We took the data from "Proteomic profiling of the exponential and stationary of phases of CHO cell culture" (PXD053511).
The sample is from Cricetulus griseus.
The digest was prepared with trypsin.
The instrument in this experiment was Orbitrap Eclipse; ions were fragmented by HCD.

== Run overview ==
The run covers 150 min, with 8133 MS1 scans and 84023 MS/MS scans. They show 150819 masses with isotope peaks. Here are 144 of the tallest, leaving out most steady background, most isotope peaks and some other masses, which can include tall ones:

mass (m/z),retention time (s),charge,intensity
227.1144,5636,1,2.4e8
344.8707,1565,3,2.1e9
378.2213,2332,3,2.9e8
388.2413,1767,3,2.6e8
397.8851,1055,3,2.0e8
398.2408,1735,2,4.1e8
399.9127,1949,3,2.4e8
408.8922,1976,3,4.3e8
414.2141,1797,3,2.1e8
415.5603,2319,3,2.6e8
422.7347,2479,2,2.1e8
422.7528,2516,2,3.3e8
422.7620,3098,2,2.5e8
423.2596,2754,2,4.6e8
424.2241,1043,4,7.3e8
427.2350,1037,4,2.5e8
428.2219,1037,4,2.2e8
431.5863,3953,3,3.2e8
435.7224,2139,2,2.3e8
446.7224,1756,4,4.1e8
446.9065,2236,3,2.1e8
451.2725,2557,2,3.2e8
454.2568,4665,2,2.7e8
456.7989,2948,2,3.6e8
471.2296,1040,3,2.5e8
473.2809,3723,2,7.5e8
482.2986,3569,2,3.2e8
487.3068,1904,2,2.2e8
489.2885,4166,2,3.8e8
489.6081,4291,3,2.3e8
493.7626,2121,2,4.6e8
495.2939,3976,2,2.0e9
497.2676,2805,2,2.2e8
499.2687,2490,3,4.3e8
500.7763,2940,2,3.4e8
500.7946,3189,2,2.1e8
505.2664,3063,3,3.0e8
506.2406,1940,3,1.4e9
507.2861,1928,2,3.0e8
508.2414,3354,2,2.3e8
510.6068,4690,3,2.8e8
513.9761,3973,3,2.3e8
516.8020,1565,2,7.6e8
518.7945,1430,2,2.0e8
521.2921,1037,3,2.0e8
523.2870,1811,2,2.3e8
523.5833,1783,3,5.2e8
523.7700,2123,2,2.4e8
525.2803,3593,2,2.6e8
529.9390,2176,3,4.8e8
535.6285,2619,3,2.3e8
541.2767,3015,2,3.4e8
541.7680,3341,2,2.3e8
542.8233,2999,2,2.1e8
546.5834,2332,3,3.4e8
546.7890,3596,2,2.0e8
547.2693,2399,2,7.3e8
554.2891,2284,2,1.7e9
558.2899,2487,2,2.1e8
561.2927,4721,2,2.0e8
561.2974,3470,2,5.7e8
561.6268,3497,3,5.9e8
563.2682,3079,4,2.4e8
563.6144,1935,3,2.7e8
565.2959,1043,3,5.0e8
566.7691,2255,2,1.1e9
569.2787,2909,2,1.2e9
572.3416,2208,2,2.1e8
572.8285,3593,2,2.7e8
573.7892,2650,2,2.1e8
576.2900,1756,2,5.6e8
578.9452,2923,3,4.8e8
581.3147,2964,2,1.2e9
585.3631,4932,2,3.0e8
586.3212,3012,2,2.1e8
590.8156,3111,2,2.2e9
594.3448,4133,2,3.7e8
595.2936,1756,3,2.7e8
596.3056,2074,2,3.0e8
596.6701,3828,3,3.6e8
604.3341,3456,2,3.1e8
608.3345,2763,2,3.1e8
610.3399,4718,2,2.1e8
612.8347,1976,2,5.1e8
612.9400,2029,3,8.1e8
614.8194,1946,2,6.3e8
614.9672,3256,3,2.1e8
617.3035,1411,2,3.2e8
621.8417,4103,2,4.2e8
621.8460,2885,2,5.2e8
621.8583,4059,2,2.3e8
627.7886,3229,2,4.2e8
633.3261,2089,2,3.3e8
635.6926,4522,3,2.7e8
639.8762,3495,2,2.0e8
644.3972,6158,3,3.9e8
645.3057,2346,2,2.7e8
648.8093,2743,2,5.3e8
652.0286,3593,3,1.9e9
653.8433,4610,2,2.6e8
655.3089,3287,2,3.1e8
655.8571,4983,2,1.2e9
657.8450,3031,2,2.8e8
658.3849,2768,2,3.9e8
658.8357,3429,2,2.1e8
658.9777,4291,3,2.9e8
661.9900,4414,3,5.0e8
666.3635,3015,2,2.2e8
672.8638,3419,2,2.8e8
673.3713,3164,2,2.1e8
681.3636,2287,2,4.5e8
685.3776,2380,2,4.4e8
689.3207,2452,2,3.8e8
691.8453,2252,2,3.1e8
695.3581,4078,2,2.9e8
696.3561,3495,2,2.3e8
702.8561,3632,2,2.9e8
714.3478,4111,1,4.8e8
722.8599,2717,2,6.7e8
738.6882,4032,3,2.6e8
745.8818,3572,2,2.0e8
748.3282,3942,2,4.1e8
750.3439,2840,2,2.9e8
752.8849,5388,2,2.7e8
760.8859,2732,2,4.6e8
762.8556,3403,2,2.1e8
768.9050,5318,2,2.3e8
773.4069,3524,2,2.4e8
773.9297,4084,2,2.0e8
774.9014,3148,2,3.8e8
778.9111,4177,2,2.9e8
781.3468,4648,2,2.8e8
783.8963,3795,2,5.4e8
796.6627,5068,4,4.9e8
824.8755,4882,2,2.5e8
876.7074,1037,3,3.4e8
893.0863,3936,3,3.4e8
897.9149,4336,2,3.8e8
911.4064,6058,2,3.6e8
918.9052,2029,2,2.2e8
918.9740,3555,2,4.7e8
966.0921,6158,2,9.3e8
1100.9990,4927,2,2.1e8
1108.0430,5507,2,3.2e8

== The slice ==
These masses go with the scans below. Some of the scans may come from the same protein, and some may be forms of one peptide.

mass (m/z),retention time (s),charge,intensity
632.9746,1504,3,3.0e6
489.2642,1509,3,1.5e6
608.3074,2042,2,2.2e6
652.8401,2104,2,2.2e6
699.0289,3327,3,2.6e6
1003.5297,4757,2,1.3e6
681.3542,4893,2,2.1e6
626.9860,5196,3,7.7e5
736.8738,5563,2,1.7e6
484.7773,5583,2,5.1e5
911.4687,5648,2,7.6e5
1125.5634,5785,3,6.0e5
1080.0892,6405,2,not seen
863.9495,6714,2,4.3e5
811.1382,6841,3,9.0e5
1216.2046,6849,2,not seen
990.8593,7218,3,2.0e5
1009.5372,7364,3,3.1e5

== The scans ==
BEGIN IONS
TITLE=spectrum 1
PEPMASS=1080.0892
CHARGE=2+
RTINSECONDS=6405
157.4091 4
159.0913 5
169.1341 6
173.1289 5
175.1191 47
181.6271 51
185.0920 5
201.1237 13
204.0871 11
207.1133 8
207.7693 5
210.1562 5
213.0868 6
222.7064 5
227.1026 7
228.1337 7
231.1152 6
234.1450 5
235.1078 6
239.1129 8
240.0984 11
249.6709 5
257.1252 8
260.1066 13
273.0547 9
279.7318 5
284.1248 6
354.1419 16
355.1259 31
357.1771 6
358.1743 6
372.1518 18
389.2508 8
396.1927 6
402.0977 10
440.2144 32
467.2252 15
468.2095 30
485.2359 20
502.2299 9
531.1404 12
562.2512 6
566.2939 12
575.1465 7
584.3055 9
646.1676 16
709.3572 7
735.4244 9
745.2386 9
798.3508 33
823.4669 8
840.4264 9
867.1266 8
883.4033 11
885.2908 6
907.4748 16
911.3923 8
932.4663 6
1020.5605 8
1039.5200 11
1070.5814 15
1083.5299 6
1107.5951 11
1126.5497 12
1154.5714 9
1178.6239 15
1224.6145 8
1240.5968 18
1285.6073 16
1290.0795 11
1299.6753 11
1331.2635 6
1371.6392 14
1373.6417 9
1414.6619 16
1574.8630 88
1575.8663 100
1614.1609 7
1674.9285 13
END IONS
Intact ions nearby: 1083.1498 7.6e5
Proposed peptide: QQDIVPSLVASIGDTSSSLLK with an M+1 precursor
P(correct): 0.90
Peaks accounted for:
mz,ion
239.1129,b2-H2O
240.0984,b2-NH3
257.1252,b2
354.1419,b3-H2O
355.1259,b3-NH3
357.1771,int. QDI
372.1518,b3
467.2252,b4-H2O
468.2095,b4-NH3
485.2359,b4
566.2939,b5-H2O
584.3055,b5
735.4244,y7
907.4748,y9
1020.5605,y10
1070.5814,precursor-H2O²⁺
1107.5951,y11
1178.6239,y12
1574.8630,y16
1575.8663,y16 isotope

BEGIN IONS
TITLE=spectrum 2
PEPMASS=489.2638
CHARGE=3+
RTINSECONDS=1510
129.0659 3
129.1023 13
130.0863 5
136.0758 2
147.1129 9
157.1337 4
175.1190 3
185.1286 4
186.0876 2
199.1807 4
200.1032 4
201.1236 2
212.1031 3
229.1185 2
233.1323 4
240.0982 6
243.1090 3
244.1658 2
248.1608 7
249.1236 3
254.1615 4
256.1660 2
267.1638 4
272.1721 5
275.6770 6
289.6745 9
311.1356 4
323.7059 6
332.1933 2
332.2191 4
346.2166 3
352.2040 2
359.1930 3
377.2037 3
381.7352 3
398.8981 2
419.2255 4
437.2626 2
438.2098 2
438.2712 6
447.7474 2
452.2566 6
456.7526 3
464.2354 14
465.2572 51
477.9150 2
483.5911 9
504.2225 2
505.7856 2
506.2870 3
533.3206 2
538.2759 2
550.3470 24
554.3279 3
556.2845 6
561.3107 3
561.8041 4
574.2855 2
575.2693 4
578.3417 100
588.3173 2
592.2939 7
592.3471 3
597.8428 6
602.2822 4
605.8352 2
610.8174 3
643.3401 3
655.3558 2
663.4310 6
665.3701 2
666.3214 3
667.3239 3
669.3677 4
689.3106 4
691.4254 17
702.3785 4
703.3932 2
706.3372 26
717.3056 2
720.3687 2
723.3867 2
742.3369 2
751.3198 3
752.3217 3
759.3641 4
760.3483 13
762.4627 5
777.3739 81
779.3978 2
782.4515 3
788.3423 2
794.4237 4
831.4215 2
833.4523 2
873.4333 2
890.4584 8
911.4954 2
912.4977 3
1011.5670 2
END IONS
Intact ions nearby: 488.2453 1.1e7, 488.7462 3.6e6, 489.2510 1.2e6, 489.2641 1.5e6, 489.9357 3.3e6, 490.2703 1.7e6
Proposed peptide: QQAQVEIIHSGQK
P(correct): 0.90
Peaks accounted for:
mz,ion
129.1023,y1-H2O
130.0863,y1-NH3
147.1129,y1
240.0982,b2-NH3
311.1356,b3-NH3
332.1933,y3
419.2255,y4
438.2098,b4-H2O
483.5911,precursor-NH3³⁺
505.7856,y9²⁺
538.2759,y5-H2O
556.2845,y5
666.3214,b6-H2O
669.3677,y6
779.3978,b7-H2O
782.4515,y7
911.4954,y8
Looks chimeric with: RPPNLIANQSETK/3 at m/z 489.94, with y2 248.1608, b2 254.1615, y3 377.2037, y4 464.2354, b4 465.2572, b5 578.3417, y5 592.2939, b6 691.4254, y6 706.3372, b7 762.4627, y7 777.3739, y8 890.4584

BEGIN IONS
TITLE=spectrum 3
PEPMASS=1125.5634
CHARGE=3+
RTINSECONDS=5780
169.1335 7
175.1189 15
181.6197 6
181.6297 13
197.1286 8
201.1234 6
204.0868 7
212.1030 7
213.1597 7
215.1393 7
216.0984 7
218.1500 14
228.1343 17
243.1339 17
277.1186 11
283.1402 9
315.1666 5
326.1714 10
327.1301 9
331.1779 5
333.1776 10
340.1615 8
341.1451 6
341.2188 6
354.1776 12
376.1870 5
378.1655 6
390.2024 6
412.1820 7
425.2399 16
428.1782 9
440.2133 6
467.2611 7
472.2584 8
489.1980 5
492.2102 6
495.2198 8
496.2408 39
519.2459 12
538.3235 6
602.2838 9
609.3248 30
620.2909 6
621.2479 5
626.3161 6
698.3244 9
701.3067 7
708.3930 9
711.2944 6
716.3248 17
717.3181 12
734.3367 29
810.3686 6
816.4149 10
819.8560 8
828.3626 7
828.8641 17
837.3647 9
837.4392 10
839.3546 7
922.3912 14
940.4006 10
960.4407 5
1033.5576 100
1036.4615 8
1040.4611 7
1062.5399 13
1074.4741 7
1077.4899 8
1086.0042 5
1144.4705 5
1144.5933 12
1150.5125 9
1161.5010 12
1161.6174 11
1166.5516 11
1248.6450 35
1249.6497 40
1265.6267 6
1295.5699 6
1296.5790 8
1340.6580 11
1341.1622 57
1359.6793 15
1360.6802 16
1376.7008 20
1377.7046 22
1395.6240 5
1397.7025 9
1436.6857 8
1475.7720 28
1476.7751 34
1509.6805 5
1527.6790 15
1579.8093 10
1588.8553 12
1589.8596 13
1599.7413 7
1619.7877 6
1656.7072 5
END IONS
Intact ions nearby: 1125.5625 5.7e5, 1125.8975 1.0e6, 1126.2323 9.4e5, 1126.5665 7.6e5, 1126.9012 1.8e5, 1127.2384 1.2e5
Proposed peptide: IEFETNPENSPADQTLIVQSQPVEVIYDAK
P(correct): 0.99
Peaks accounted for:
mz,ion
169.1335,int. PV-CO
197.1286,int. PV
201.1234,y2-NH3
212.1030,int. NP
213.1597,int. IV
215.1393,a2
216.0984,int. TN
218.1500,y2
228.1343,int. VQ
243.1339,b2
277.1186,int. EF
315.1666,y3-H2O
326.1714,int. PVE
333.1776,y3
341.1451,int. NPE
341.2188,int. IVQ
378.1655,int. FET
390.2024,b3
412.1820,int. PADQ
425.2399,int. PVEV
428.1782,int. PENS
492.2102,int. FETN
496.2408,y4
519.2459,b4
538.3235,int. PVEVI
602.2838,b5-H2O
609.3248,y5
620.2909,b5
626.3161,int. PADQTL
708.3930,y6
716.3248,b6-H2O
734.3367,b6
837.4392,y7
960.4407,b8
1033.5576,y9
1074.4741,b9
1144.4705,b10-NH3
1144.5933,y10-NH3
1161.5010,b10
1161.6174,y10
1248.6450,y11
1249.6497,y11 isotope
1359.6793,y12-NH3
1360.6802,y12-NH3 isotope
1376.7008,y12
1377.7046,y12 isotope
1475.7720,y13
1476.7751,y13 isotope
1588.8553,y14
1589.8596,y14 isotope
1656.7072,b15-NH3

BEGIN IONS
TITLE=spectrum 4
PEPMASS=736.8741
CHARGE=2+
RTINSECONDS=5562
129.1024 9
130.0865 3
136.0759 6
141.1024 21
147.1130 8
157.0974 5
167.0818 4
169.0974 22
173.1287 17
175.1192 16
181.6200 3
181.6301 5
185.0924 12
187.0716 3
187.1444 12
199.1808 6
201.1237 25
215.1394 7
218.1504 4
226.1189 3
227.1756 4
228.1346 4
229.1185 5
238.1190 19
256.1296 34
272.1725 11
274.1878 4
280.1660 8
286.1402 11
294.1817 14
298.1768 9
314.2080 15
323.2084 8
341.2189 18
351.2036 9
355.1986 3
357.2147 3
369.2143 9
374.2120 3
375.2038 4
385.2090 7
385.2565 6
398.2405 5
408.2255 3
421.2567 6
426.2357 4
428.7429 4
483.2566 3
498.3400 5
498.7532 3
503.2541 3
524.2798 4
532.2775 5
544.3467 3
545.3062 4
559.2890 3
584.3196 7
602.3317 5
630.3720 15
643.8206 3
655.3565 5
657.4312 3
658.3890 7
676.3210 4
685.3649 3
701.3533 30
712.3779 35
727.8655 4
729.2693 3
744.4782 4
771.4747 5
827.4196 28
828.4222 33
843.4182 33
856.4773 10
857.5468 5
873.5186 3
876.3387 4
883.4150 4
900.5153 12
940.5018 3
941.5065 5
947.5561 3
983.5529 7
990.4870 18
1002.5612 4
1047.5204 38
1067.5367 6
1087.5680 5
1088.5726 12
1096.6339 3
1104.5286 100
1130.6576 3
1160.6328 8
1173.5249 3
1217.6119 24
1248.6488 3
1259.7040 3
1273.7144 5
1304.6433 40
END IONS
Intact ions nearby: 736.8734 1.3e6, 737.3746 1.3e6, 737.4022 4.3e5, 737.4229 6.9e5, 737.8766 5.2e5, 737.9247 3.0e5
Proposed peptide: [-17.0265]-QSGSQEEFVLLPR
P(correct): 0.90
Peaks accounted for:
mz,ion
175.1192,y1
272.1725,y2
385.2565,y3
498.3400,y4
727.8655,precursor-H2O²⁺
729.2693,b7
744.4782,y6
873.5186,y7
876.3387,b8
1002.5612,y8
Looks chimeric with: TVLIM[+15.9949]ELINNVAK/2 at m/z 737.42, with y1 147.1130, b2 201.1237, y2 218.1504, b3 314.2080, y5 545.3062, y6 658.3890, y7 771.4747, y8 900.5153, y10 1160.6328, y11 1273.7144

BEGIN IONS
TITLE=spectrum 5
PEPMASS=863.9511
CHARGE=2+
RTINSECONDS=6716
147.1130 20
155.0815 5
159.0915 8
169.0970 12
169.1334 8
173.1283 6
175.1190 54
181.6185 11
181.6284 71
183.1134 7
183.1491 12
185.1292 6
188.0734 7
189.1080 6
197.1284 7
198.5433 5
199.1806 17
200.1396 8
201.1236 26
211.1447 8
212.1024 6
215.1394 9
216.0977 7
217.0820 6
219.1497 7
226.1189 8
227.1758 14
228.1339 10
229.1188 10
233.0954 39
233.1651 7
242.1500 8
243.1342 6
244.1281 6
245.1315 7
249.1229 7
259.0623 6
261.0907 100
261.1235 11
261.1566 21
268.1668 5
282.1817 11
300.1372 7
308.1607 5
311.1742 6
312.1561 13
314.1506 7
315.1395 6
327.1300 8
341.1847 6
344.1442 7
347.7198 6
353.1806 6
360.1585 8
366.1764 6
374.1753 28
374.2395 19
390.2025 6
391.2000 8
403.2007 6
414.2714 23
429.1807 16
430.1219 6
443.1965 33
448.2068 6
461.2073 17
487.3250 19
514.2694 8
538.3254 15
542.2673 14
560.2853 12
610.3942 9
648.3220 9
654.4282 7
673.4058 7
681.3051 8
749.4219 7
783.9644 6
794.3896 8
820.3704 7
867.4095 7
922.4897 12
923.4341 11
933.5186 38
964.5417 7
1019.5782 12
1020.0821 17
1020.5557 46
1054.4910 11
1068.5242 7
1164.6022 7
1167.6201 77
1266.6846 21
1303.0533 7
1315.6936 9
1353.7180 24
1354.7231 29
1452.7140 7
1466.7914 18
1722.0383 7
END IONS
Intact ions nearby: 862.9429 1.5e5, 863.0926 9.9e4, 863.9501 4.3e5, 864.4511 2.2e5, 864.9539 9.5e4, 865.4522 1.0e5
Proposed peptide: MELSVFSPYWLINK
P(correct): 0.99
Peaks accounted for:
mz,ion
147.1130,y1
159.0915,immonium W
173.1283,int. LS-CO
183.1134,int. LS-H2O
199.1806,int. LI-CO
200.1396,int. IN-CO
201.1236,int. LS
215.1394,int. EL-CO
227.1758,int. LI
228.1339,int. IN
233.0954,a2
243.1342,int. EL
244.1281,y2-NH3
261.0907,b2
261.1235,int. PY
261.1566,y2
374.1753,b3
374.2395,y3
443.1965,b4-H2O
461.2073,b4
487.3250,y4
542.2673,b5-H2O
560.2853,int. PYWL
673.4058,y5
933.5186,y7
1020.5557,y8
1054.4910,b9
1167.6201,y9
1266.6846,y10
1353.7180,y11
1354.7231,y11 isotope
1466.7914,y12

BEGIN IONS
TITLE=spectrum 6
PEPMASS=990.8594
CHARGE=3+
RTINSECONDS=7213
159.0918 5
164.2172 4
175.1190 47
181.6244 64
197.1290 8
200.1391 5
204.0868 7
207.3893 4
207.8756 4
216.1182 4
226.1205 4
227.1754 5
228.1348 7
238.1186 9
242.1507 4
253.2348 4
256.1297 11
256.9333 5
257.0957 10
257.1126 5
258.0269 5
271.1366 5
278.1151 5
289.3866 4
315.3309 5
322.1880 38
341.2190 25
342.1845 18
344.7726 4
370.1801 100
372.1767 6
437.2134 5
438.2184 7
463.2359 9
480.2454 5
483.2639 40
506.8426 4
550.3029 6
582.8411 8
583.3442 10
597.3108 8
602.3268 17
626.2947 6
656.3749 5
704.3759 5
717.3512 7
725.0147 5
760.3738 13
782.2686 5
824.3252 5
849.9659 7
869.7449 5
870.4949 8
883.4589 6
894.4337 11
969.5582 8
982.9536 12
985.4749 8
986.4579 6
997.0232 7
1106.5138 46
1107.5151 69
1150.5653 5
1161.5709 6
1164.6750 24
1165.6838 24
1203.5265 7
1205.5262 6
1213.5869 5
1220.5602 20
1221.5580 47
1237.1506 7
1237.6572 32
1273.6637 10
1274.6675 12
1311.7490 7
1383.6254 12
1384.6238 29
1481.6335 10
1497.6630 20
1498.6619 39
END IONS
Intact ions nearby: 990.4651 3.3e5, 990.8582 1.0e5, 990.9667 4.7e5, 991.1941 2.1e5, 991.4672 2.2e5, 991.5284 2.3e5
Proposed peptide: LYWLQVDNQLPGTMFPVVFNPVAPPK
P(correct): 0.60
Peaks accounted for:
mz,ion
159.0918,immonium W
341.2190,y3
463.2359,b3
582.8411,y11²⁺
583.3442,y11²⁺ isotope
656.3749,y12²⁺
704.3759,b5
1164.6750,y11
1165.6838,y11 isotope
1273.6637,b10
1274.6675,b10 isotope
1311.7490,y12

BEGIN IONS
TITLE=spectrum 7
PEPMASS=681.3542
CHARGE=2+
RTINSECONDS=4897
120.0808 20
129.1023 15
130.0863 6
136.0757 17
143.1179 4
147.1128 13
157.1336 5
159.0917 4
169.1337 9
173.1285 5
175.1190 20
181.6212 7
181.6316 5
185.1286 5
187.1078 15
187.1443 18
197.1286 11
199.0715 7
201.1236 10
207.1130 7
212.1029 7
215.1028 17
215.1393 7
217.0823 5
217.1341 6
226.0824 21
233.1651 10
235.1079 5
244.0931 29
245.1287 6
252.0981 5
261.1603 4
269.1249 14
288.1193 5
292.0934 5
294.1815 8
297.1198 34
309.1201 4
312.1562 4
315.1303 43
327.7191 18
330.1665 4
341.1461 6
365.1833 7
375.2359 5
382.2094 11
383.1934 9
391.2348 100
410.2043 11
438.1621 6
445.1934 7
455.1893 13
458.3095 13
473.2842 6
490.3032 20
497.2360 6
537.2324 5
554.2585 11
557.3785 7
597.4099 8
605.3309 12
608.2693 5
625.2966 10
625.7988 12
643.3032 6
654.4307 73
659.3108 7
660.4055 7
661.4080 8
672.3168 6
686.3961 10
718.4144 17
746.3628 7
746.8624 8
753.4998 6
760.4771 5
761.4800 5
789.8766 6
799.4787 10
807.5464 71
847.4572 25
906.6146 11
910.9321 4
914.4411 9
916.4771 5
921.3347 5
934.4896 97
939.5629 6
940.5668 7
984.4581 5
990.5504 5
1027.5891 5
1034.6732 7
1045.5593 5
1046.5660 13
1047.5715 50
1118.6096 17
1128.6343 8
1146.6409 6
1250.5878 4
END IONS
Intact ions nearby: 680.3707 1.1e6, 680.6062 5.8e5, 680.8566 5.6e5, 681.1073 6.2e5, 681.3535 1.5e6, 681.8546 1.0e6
Proposed peptide: ENALSELDVPFK
P(correct): 0.99
Peaks accounted for:
mz,ion
120.0808,immonium F
129.1023,y1-H2O
130.0863,y1-NH3
147.1128,y1
157.1336,int. AL-CO
169.1337,int. VP-CO
173.1285,int. LS-CO
185.1286,int. AL
187.1078,int. DV-CO
197.1286,int. VP
199.0715,int. SE-H2O
201.1236,int. LS
215.1028,int. DV
217.0823,int. SE
217.1341,int. PF-CO
226.0824,b2-H2O
244.0931,b2
245.1287,int. PF
294.1815,y2
297.1198,b3-H2O
312.1562,int. DVP
315.1303,b3
330.1665,int. LSE
391.2348,y3
410.2043,b4-H2O
445.1934,int. SELD
490.3032,y4
497.2360,b5-H2O
605.3309,y5
718.4144,y6
847.4572,y7
916.4771,y8-H2O
934.4896,y8
1047.5715,y9
1118.6096,y10
Looks chimeric with: NPDQVPIPIVLR/2 at m/z 680.90, with y1 175.1190, b2 212.1029, b4 455.1893, b5 554.2585, y5 597.4099, y7 807.5464, y8 906.6146, y9 1034.6732

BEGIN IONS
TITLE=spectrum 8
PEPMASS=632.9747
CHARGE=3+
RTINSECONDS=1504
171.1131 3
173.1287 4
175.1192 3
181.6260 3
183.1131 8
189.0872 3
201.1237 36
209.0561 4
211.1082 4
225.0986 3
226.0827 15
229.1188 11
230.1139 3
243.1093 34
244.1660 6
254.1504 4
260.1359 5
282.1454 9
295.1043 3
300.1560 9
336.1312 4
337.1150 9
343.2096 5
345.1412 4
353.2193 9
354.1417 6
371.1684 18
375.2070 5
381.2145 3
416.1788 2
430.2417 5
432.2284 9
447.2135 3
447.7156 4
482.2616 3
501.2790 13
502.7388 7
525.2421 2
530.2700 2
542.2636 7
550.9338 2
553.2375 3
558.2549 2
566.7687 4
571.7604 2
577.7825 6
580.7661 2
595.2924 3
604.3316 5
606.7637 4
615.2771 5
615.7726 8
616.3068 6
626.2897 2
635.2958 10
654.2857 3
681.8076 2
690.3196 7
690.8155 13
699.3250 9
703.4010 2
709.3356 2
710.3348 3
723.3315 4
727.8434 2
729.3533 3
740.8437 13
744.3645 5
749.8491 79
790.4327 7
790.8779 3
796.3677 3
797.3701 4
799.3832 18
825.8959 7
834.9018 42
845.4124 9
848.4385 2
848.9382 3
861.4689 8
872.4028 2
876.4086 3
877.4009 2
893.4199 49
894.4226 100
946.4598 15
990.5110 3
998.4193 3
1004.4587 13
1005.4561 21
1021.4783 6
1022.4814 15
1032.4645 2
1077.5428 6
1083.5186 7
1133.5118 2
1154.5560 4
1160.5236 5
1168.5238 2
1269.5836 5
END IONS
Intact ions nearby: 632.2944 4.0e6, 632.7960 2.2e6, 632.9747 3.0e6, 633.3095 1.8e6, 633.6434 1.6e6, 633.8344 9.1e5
Proposed peptide: EVAVTQDAHTTQDASPAR
P(correct): 0.99
Peaks accounted for:
mz,ion
171.1131,int. VA
175.1192,y1
201.1237,a2
211.1082,b2-H2O
229.1188,b2
230.1139,int. TQ
282.1454,b3-H2O
300.1560,b3
343.2096,y3
345.1412,int. TQD
381.2145,b4-H2O
416.1788,int. TQDA
430.2417,y4
482.2616,b5-H2O
501.2790,y5
542.2636,y10²⁺
577.7825,y11²⁺
616.3068,y6
626.2897,y12-H2O²⁺
635.2958,y12²⁺
690.8155,y13-NH3²⁺
699.3250,y13²⁺
740.8437,y14-H2O²⁺
744.3645,y7
749.8491,y14²⁺
797.3701,b8-NH3
799.3832,y15²⁺
825.8959,y16-H2O²⁺
834.9018,y16²⁺
845.4124,y8
946.4598,y9
1083.5186,y10
1154.5560,y11
1269.5836,y12
Looks chimeric with: TSSEASVSSSVPK/2 at m/z 633.32, with b2 189.0872, y2 244.1660, y6 604.3316, y7 703.4010, y8 790.4327, y9 861.4689, y10 990.5110, y11 1077.5428

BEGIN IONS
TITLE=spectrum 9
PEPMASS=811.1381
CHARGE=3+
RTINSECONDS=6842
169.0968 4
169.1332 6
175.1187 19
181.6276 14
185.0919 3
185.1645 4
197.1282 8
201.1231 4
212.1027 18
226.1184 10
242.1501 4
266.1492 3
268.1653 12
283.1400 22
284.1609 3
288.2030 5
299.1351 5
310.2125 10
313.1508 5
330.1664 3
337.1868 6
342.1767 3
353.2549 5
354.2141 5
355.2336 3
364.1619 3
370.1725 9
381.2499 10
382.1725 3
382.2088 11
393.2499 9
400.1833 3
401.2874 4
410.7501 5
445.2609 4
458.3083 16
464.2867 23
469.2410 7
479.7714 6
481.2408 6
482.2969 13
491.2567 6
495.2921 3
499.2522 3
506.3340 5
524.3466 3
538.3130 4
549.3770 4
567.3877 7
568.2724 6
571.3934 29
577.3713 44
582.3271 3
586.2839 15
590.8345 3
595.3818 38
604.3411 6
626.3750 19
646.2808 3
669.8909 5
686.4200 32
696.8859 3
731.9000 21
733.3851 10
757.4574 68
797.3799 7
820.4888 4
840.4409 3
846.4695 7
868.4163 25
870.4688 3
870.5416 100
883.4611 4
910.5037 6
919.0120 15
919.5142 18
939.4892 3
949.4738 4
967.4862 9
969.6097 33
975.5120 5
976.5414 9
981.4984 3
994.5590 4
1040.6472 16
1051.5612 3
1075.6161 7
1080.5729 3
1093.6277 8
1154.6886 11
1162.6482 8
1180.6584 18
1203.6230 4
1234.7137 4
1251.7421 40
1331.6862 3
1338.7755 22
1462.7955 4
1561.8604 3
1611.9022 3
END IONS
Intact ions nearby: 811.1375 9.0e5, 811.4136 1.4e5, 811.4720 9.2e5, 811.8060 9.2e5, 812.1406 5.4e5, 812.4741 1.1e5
Proposed peptide: APVITIPQSSVSPNAVIADLGLIR
P(correct): 0.98
Peaks accounted for:
mz,ion
169.0968,b2
169.1332,int. PV-CO
175.1187,y1
185.0919,int. SP
197.1282,int. PV
212.1027,int. PN
226.1184,int. PQ
266.1492,int. VSP-H2O
268.1653,b3
283.1400,int. PNA
284.1609,int. VSP
288.2030,y2
299.1351,int. SPN
310.2125,int. PVI
313.1508,int. PQS
353.2549,a4
355.2336,int. AVIA
370.1725,int. SPNA
381.2499,b4
382.2088,int. PNAV
400.1833,int. PQSS
401.2874,y3
458.3083,y4
464.2867,b5-H2O
482.2969,b5
495.2921,int. PNAVI
499.2522,int. PQSSV
524.3466,int. PVITI
567.3877,a6
571.3934,y5
577.3713,b6-H2O
586.2839,int. PQSSVS
595.3818,b6
626.3750,y12²⁺
669.8909,y13²⁺
686.4200,y6
757.4574,y7
820.4888,b8
870.5416,y8
910.5037,y18-NH3²⁺
919.0120,y18²⁺
919.5142,y18²⁺ isotope
969.6097,y9
976.5414,b10-H2O
994.5590,b10
1040.6472,y10
1075.6161,b11-H2O
1093.6277,b11
1154.6886,y11
1162.6482,b12-H2O
1180.6584,b12
1234.7137,y12-NH3
1251.7421,y12
1338.7755,y13
1462.7955,b15
1561.8604,b16
1611.9022,y16

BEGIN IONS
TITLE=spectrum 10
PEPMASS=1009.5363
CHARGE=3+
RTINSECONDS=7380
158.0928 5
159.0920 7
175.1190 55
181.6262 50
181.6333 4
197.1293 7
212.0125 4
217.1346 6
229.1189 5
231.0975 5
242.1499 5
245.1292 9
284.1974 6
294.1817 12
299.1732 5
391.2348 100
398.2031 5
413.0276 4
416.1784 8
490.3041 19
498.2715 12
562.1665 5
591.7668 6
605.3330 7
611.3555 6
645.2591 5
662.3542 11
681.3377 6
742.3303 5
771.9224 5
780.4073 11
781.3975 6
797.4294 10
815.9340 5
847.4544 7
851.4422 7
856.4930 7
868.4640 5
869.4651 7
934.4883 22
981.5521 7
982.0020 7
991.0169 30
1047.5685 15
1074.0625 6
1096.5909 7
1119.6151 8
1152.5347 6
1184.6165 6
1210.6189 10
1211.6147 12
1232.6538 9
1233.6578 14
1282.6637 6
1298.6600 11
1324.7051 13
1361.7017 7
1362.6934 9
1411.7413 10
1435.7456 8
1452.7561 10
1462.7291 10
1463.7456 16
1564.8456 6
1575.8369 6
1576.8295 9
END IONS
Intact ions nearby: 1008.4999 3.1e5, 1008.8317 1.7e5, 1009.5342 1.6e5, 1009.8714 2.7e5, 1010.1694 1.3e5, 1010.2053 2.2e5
Compared with scan 7, the neutral mass is about 1664.89 Da heavier. Shared peaks include that scan's y2, y3, y4, y5, y7, y8 and y9.
Proposed peptide: LGIWGGNVALDNLQITENALSELDVPFK
P(correct): 0.99
Peaks accounted for:
mz,ion
159.0920,immonium W
197.1293,int. VP
217.1346,int. PF-CO
229.1189,int. LD
231.0975,int. TE
242.1499,int. LQ
245.1292,int. PF
284.1974,b3
294.1817,y2
299.1732,int. NAL
391.2348,y3
416.1784,int. TENA
490.3041,y4
605.3330,y5
780.4073,b8-NH3
797.4294,b8
847.4544,y7
851.4422,b9-NH3
868.4640,b9
934.4883,y8
981.5521,b10
1047.5685,y9
1096.5909,b11
1210.6189,b12
1211.6147,b12 isotope
1232.6538,y11
1233.6578,y11 isotope
1361.7017,y12
1362.6934,y12 isotope
1462.7291,y13
1564.8456,b15
1575.8369,y14
1576.8295,y14 isotope

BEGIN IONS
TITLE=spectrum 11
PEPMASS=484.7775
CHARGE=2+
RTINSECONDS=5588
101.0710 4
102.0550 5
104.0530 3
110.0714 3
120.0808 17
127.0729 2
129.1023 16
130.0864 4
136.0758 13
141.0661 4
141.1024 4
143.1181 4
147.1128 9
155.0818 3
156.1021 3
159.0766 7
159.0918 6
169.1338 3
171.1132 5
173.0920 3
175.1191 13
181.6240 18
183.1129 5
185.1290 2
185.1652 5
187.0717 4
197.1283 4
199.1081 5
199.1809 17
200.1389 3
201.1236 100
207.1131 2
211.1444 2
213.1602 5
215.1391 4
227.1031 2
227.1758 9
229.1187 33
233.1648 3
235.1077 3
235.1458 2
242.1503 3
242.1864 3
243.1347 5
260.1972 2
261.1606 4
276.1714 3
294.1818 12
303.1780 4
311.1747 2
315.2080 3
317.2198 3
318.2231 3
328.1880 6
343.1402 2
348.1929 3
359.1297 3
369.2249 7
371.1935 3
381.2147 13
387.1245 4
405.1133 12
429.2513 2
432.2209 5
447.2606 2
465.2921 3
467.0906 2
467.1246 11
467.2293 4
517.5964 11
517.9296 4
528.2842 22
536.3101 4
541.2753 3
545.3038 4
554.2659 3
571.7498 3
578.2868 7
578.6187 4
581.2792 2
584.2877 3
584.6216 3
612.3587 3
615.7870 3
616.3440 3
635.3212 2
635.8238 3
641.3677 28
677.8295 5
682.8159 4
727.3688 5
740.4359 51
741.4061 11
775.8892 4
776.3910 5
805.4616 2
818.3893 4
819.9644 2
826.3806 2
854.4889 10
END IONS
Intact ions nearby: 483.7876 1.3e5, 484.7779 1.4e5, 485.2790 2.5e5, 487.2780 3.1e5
Proposed peptide: DIVLFSFK
P(correct): 0.99
Peaks accounted for:
mz,ion
120.0808,immonium F
129.1023,y1-H2O
130.0864,y1-NH3
147.1128,y1
185.1652,int. IV-CO
201.1236,a2
207.1131,int. FS-CO
213.1602,int. IV
229.1187,b2
233.1648,int. LF-CO
235.1077,int. FS
261.1606,int. LF
276.1714,y2-H2O
294.1818,y2
328.1880,b3
348.1929,int. LFS
381.2147,y3
447.2606,int. VLFS
528.2842,y4
641.3677,y5
740.4359,y6

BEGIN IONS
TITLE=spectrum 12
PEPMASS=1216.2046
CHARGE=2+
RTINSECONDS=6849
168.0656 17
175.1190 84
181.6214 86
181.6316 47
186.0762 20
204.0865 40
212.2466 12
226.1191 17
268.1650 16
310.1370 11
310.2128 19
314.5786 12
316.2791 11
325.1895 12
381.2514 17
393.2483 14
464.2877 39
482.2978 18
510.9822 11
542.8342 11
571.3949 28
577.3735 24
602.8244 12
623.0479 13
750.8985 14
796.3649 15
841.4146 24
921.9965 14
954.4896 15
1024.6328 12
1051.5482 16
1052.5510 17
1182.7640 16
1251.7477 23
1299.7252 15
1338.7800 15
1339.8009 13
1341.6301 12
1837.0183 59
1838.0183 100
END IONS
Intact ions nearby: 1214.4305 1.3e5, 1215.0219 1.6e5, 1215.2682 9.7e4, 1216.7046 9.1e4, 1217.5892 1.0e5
Same neutral mass as scan 9, at another charge and at about the same time. Shared peaks include that scan's b3, b4, b5, y1, y5, y12 and y13.
Proposed peptide: APVITIPQSSVSPNAVIADLGLIR
P(correct): 0.90
Peaks accounted for:
mz,ion
175.1190,y1
268.1650,b3
310.2128,int. PVI
381.2514,b4
464.2877,b5-H2O
482.2978,b5
571.3949,y5
577.3735,b6-H2O
1251.7477,y12
1338.7800,y13
1837.0183,y18
1838.0183,y18 isotope

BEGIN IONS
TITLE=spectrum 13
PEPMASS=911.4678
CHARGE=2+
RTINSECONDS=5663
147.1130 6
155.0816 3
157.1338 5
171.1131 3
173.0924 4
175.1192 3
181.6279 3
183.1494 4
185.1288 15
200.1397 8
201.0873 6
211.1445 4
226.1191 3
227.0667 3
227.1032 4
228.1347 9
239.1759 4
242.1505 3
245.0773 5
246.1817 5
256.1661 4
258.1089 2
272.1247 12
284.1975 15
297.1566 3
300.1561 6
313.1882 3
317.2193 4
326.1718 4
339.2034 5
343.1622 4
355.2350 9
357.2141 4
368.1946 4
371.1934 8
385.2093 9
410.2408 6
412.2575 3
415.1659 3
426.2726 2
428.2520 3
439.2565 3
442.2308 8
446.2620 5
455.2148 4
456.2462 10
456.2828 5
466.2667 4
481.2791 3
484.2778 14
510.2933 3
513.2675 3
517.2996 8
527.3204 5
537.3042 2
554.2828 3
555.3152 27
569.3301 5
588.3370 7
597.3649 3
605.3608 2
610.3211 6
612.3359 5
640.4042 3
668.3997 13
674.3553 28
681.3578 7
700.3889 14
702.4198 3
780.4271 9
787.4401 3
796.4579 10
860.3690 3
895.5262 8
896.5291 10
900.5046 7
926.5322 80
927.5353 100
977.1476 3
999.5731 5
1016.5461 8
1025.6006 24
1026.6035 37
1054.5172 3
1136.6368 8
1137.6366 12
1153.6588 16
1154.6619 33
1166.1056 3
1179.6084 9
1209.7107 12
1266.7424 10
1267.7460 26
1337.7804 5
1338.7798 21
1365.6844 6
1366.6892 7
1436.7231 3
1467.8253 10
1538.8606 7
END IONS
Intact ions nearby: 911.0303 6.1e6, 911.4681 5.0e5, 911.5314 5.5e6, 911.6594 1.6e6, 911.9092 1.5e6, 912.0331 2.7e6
Proposed peptide: NLSAAWYTQIPGMEIK
P(correct): 0.85
Peaks accounted for:
mz,ion
147.1130,y1
200.1397,a2
228.1347,b2
297.1566,b3-H2O
368.1946,b4-H2O
674.3553,y6
787.4401,y7
1016.5461,y9
1179.6084,y10
1365.6844,y11
1366.6892,y11 isotope
1436.7231,y12
Looks chimeric with: ALVAEALQVPQLAAEAVK/2 at m/z 911.03, with b2 185.1288, y2 246.1817, b3 284.1975, y3 317.2193, b4 355.2350, y4 446.2620, b5 484.2778, y5 517.2996, b6 555.3152, y6 588.3370, b7 668.3997, b8 796.4579, b9 895.5262, y9 926.5322, y10 1025.6006, y11 1153.6588, y12 1266.7424, y13 1337.7804

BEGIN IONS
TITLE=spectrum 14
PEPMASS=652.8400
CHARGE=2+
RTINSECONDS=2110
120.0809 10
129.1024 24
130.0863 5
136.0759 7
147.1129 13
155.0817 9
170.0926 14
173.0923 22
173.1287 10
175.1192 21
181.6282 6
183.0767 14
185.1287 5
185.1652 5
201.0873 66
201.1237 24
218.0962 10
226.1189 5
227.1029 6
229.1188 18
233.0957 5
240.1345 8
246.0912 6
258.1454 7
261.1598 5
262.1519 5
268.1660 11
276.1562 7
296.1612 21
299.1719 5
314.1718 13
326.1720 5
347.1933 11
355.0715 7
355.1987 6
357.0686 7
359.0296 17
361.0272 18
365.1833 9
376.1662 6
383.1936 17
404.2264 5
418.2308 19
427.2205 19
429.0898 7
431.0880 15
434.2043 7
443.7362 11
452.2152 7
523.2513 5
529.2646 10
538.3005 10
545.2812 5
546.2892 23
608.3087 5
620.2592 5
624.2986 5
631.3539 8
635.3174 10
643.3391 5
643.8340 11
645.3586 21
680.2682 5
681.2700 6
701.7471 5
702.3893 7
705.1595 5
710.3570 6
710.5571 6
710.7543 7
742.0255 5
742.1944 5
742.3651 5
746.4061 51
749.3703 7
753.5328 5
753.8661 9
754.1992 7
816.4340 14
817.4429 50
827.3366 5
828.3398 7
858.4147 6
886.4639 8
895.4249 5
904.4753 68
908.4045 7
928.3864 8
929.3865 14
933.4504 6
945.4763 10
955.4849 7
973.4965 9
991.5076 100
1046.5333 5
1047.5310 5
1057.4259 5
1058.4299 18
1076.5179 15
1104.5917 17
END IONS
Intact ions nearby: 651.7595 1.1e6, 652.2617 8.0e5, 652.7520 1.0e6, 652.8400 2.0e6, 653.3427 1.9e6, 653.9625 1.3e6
Proposed peptide: EALSSATVQAAEK
P(correct): 0.99
Peaks accounted for:
mz,ion
129.1024,y1-H2O
130.0863,y1-NH3
147.1129,y1
173.0923,a2
173.1287,int. LS-CO
183.0767,b2-H2O
185.1287,int. AL
201.0873,b2
201.1237,int. LS
258.1454,y2-H2O
276.1562,y2
296.1612,b3-H2O
299.1719,int. VQA
314.1718,b3
347.1933,y3
383.1936,b4-H2O
418.2308,y4
443.7362,y9-H2O²⁺
529.2646,y5-NH3
546.2892,y5
643.8340,precursor-H2O²⁺
645.3586,y6
746.4061,y7
817.4429,y8
886.4639,y9-H2O
904.4753,y9
973.4965,y10-H2O
991.5076,y10
1104.5917,y11

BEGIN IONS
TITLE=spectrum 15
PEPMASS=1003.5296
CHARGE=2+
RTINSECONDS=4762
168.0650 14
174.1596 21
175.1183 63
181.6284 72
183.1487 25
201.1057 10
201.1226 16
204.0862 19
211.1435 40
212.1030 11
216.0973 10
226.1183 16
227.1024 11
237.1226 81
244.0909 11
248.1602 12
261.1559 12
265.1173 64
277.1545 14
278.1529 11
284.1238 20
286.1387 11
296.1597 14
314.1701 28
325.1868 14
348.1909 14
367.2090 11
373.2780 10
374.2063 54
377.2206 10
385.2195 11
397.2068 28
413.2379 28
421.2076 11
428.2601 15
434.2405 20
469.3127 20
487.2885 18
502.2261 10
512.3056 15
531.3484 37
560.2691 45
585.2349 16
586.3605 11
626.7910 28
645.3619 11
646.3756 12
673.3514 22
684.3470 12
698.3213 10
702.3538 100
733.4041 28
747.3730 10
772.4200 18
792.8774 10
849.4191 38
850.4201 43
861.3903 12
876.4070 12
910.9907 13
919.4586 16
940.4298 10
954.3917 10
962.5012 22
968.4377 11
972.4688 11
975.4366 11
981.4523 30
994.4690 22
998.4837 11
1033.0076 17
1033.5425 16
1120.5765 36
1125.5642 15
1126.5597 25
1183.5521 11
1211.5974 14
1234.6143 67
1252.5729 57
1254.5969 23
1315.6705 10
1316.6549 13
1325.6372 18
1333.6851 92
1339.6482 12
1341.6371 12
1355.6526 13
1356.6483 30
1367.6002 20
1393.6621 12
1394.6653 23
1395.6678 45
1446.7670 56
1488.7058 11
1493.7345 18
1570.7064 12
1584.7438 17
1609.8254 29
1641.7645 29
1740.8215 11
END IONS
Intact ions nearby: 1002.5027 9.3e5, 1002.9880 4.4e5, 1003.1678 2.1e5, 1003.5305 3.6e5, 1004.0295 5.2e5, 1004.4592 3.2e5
Proposed peptide: GEPLYIVNSSNVSDGTLLK
P(correct): 0.99
Peaks accounted for:
mz,ion
284.1238,b3
373.2780,y3
374.2063,int. PLY
397.2068,b4
487.2885,int. PLYI
531.3484,y5
560.2691,b5
586.3605,int. PLYIV
646.3756,y6
673.3514,b6
733.4041,y7
772.4200,b7
1033.5425,y10
1120.5765,y11
1234.6143,y12
1315.6705,y13-H2O
1316.6549,y13-NH3
1333.6851,y13
1446.7670,y14
1609.8254,y15

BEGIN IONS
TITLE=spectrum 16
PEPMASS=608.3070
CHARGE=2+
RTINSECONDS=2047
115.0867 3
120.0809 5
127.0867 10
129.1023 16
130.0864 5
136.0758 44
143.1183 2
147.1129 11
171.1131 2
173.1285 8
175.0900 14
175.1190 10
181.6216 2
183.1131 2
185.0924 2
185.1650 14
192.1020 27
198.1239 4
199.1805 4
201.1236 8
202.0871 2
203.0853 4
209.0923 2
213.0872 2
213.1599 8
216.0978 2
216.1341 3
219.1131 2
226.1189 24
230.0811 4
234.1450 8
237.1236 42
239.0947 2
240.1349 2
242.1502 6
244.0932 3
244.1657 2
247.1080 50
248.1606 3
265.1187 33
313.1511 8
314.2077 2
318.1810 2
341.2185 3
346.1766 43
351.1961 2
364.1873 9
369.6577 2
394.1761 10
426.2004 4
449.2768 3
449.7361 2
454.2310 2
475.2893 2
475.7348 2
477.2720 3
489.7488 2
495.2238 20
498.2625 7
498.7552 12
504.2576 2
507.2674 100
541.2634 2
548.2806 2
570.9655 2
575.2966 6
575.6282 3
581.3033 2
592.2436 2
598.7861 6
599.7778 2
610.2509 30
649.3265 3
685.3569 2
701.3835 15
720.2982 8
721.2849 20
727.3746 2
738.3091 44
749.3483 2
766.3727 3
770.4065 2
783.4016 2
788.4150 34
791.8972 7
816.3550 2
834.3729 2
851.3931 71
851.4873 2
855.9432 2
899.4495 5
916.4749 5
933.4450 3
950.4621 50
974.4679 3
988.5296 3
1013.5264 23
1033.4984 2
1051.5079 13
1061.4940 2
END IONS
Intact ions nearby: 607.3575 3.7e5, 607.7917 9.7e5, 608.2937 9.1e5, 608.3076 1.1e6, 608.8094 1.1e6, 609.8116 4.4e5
Proposed peptide: AMPQSPENITK
P(correct): 0.99
Peaks accounted for:
mz,ion
129.1023,y1-H2O
130.0864,y1-NH3
147.1129,y1
175.0900,a2
203.0853,b2
248.1606,y2
313.1511,int. PQS
351.1961,y6²⁺
449.7361,y8-H2O²⁺
454.2310,int. PENI
475.2893,y4
498.2625,y9-H2O²⁺
498.7552,y9-NH3²⁺
507.2674,y9²⁺
701.3835,y6
770.4065,y7-H2O
788.4150,y7
899.4495,y8-NH3
916.4749,y8
1013.5264,y9
Looks chimeric with: YTVLQDTC[+57.0215]SK/2 at m/z 607.79, with y2 234.1450, b2 265.1187, b3 364.1873, y3 394.1761, b4 477.2720, y4 495.2238, y5 610.2509, y6 738.3091, y7 851.3931, y8 950.4621, y9 1051.5079

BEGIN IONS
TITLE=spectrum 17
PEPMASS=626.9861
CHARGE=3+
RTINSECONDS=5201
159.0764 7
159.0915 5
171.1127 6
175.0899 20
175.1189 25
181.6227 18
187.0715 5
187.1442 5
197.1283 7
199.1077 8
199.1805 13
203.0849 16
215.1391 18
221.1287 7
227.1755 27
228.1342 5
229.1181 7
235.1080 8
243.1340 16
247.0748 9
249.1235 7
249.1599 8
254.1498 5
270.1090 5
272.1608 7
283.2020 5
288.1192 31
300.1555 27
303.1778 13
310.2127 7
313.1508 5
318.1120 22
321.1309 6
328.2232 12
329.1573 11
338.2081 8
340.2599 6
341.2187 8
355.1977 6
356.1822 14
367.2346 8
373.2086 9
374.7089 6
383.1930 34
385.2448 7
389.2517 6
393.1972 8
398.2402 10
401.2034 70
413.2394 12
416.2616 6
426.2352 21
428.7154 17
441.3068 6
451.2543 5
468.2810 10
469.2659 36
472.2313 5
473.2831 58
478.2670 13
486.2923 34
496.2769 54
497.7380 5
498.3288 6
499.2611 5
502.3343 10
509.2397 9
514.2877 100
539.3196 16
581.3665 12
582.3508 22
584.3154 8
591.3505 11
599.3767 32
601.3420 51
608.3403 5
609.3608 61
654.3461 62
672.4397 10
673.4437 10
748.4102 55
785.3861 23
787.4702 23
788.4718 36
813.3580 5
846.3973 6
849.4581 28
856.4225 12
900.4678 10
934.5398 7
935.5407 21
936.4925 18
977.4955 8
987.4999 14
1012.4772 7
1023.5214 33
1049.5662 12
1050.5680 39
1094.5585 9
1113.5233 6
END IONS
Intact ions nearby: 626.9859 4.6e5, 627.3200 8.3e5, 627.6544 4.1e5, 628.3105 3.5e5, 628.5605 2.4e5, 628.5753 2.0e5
Proposed peptide: PTGGIIDMASSTFQGIQR
P(correct): 0.99
Peaks accounted for:
mz,ion
171.1127,a2
175.1189,y1
199.1077,b2
228.1342,a3
303.1778,y2
313.1508,b4
318.1120,int. DMA
341.2187,int. GGII
374.7089,y6²⁺
398.2402,a5
416.2616,y3
426.2352,b5
473.2831,y4
539.3196,b6
584.3154,y5-NH3
601.3420,y5
654.3461,b7
748.4102,y6
785.3861,b8
849.4581,y7
856.4225,b9
936.4925,y8
1012.4772,b11-H2O
1023.5214,y9
1094.5585,y10
1113.5233,b12-H2O

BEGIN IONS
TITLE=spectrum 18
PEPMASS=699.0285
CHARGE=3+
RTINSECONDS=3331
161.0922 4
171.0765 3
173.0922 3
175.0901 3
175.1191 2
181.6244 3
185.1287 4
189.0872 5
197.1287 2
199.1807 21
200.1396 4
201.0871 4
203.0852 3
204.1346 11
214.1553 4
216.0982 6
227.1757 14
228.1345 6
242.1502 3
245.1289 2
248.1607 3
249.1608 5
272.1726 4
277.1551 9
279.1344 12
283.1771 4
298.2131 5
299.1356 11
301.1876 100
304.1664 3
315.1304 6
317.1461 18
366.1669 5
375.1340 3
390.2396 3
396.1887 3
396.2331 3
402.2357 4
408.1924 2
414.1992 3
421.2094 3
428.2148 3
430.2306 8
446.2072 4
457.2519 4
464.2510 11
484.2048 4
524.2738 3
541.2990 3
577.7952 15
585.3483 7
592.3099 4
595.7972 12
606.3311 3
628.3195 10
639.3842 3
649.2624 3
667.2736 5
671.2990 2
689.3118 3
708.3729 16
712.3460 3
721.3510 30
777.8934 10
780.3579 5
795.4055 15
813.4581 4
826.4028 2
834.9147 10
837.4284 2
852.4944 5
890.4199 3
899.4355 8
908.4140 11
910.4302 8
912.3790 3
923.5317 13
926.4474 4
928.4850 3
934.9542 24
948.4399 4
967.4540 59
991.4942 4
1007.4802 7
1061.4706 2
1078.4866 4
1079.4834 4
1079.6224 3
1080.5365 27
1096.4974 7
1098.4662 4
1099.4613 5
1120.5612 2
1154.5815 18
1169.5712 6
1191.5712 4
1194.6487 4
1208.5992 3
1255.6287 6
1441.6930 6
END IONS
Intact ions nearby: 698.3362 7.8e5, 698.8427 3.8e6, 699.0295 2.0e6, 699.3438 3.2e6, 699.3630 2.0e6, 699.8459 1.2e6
Proposed peptide: ILAENLGETPEDLDKGQPR
P(correct): 0.99
Peaks accounted for:
mz,ion
175.1191,y1
199.1807,a2
227.1757,b2
272.1726,y2
298.2131,b3
315.1304,int. AEN
414.1992,int. ENLG
428.2148,int. LAEN
457.2519,y4
524.2738,b5-NH3
541.2990,b5
577.7952,y10²⁺
585.3483,y5
628.3195,y11²⁺
712.3460,y13-H2O²⁺
721.3510,y13²⁺
777.8934,y14²⁺
813.4581,y7
826.4028,y15-NH3²⁺
834.9147,y15²⁺
899.4355,y16²⁺
926.4474,y17-NH3²⁺
928.4850,y8
934.9542,y17²⁺
991.4942,y18²⁺
1154.5815,y10
1255.6287,y11
1441.6930,y13
Looks chimeric with: TSQLGDSPFYPGK/2 at m/z 698.84, with b2 189.0872, y2 204.1346, y3 301.1876, b3 317.1461, b4 430.2306, y4 464.2510, b7 689.3118, y6 708.3729, y7 795.4055, y8 910.4302, y9 967.4540, y10 1080.5365, b10 1096.4974, y11 1208.5992

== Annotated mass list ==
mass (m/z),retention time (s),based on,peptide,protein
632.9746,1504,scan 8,EVAVTQDAHTTQDASPAR,Vacuolar protein sorting 13C (A0A8C2M076)
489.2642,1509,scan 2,QQAQVEIIHSGQK,Vacuolar protein sorting 13C (A0A8C2M076)
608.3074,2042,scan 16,AMPQSPENITK,Vacuolar protein sorting 13C (A0A8C2M076)
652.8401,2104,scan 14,EALSSATVQAAEK,Vacuolar protein sorting 13C (A0A8C2M076)
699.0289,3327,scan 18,ILAENLGETPEDLDKGQPR,Vacuolar protein sorting 13C (A0A8C2M076)
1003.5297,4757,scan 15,GEPLYIVNSSNVSDGTLLK,Vacuolar protein sorting 13C (A0A8C2M076)
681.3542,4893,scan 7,ENALSELDVPFK,Vacuolar protein sorting 13C (A0A8C2M076)
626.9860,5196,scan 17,PTGGIIDMASSTFQGIQR,Vacuolar protein sorting 13C (A0A8C2M076)
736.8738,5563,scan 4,[-17.0265]-QSGSQEEFVLLPR,Vacuolar protein sorting 13C (A0A8C2M076)
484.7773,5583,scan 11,DIVLFSFK,Vacuolar protein sorting 13C (A0A8C2M076)
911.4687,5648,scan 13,NLSAAWYTQIPGMEIK,Vacuolar protein sorting 13C (A0A8C2M076)
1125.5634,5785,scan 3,IEFETNPENSPADQTLIVQSQPVEVIYDAK,Vacuolar protein sorting 13C (A0A8C2M076)
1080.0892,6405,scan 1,QQDIVPSLVASIGDTSSSLLK with an M+1 precursor,Vacuolar protein sorting 13C (A0A8C2M076)
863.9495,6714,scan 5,MELSVFSPYWLINK,Vacuolar protein sorting 13C (A0A8C2M076)
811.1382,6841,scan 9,APVITIPQSSVSPNAVIADLGLIR,Vacuolar protein sorting 13C (A0A8C2M076)
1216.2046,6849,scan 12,APVITIPQSSVSPNAVIADLGLIR,Vacuolar protein sorting 13C (A0A8C2M076)
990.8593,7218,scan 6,LYWLQVDNQLPGTMFPVVFNPVAPPK (uncertain),"Vacuolar protein sorting 13C (A0A8C2M076), if the peptide is right"
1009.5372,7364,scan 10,LGIWGGNVALDNLQITENALSELDVPFK,Vacuolar protein sorting 13C (A0A8C2M076)

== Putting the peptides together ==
- Scans 1, 2, 3, 4, 5, 7, 8, 9, 10, 11, 12, 13, 14, 15, 16, 17 and 18: 16 peptides of Vacuolar protein sorting 13C (A0A8C2M076). These scans cover residues 29-56, 446-458, 588-638, 1360-1378, 1390-1407, 1483-1501, 1720-1732, 1755-1778, 1838-1853, 2055-2065, 2753-2766, 2788-2795, 2981-2993 and 3555-3572 of its 3742 residues. Scan 6 may belong here too.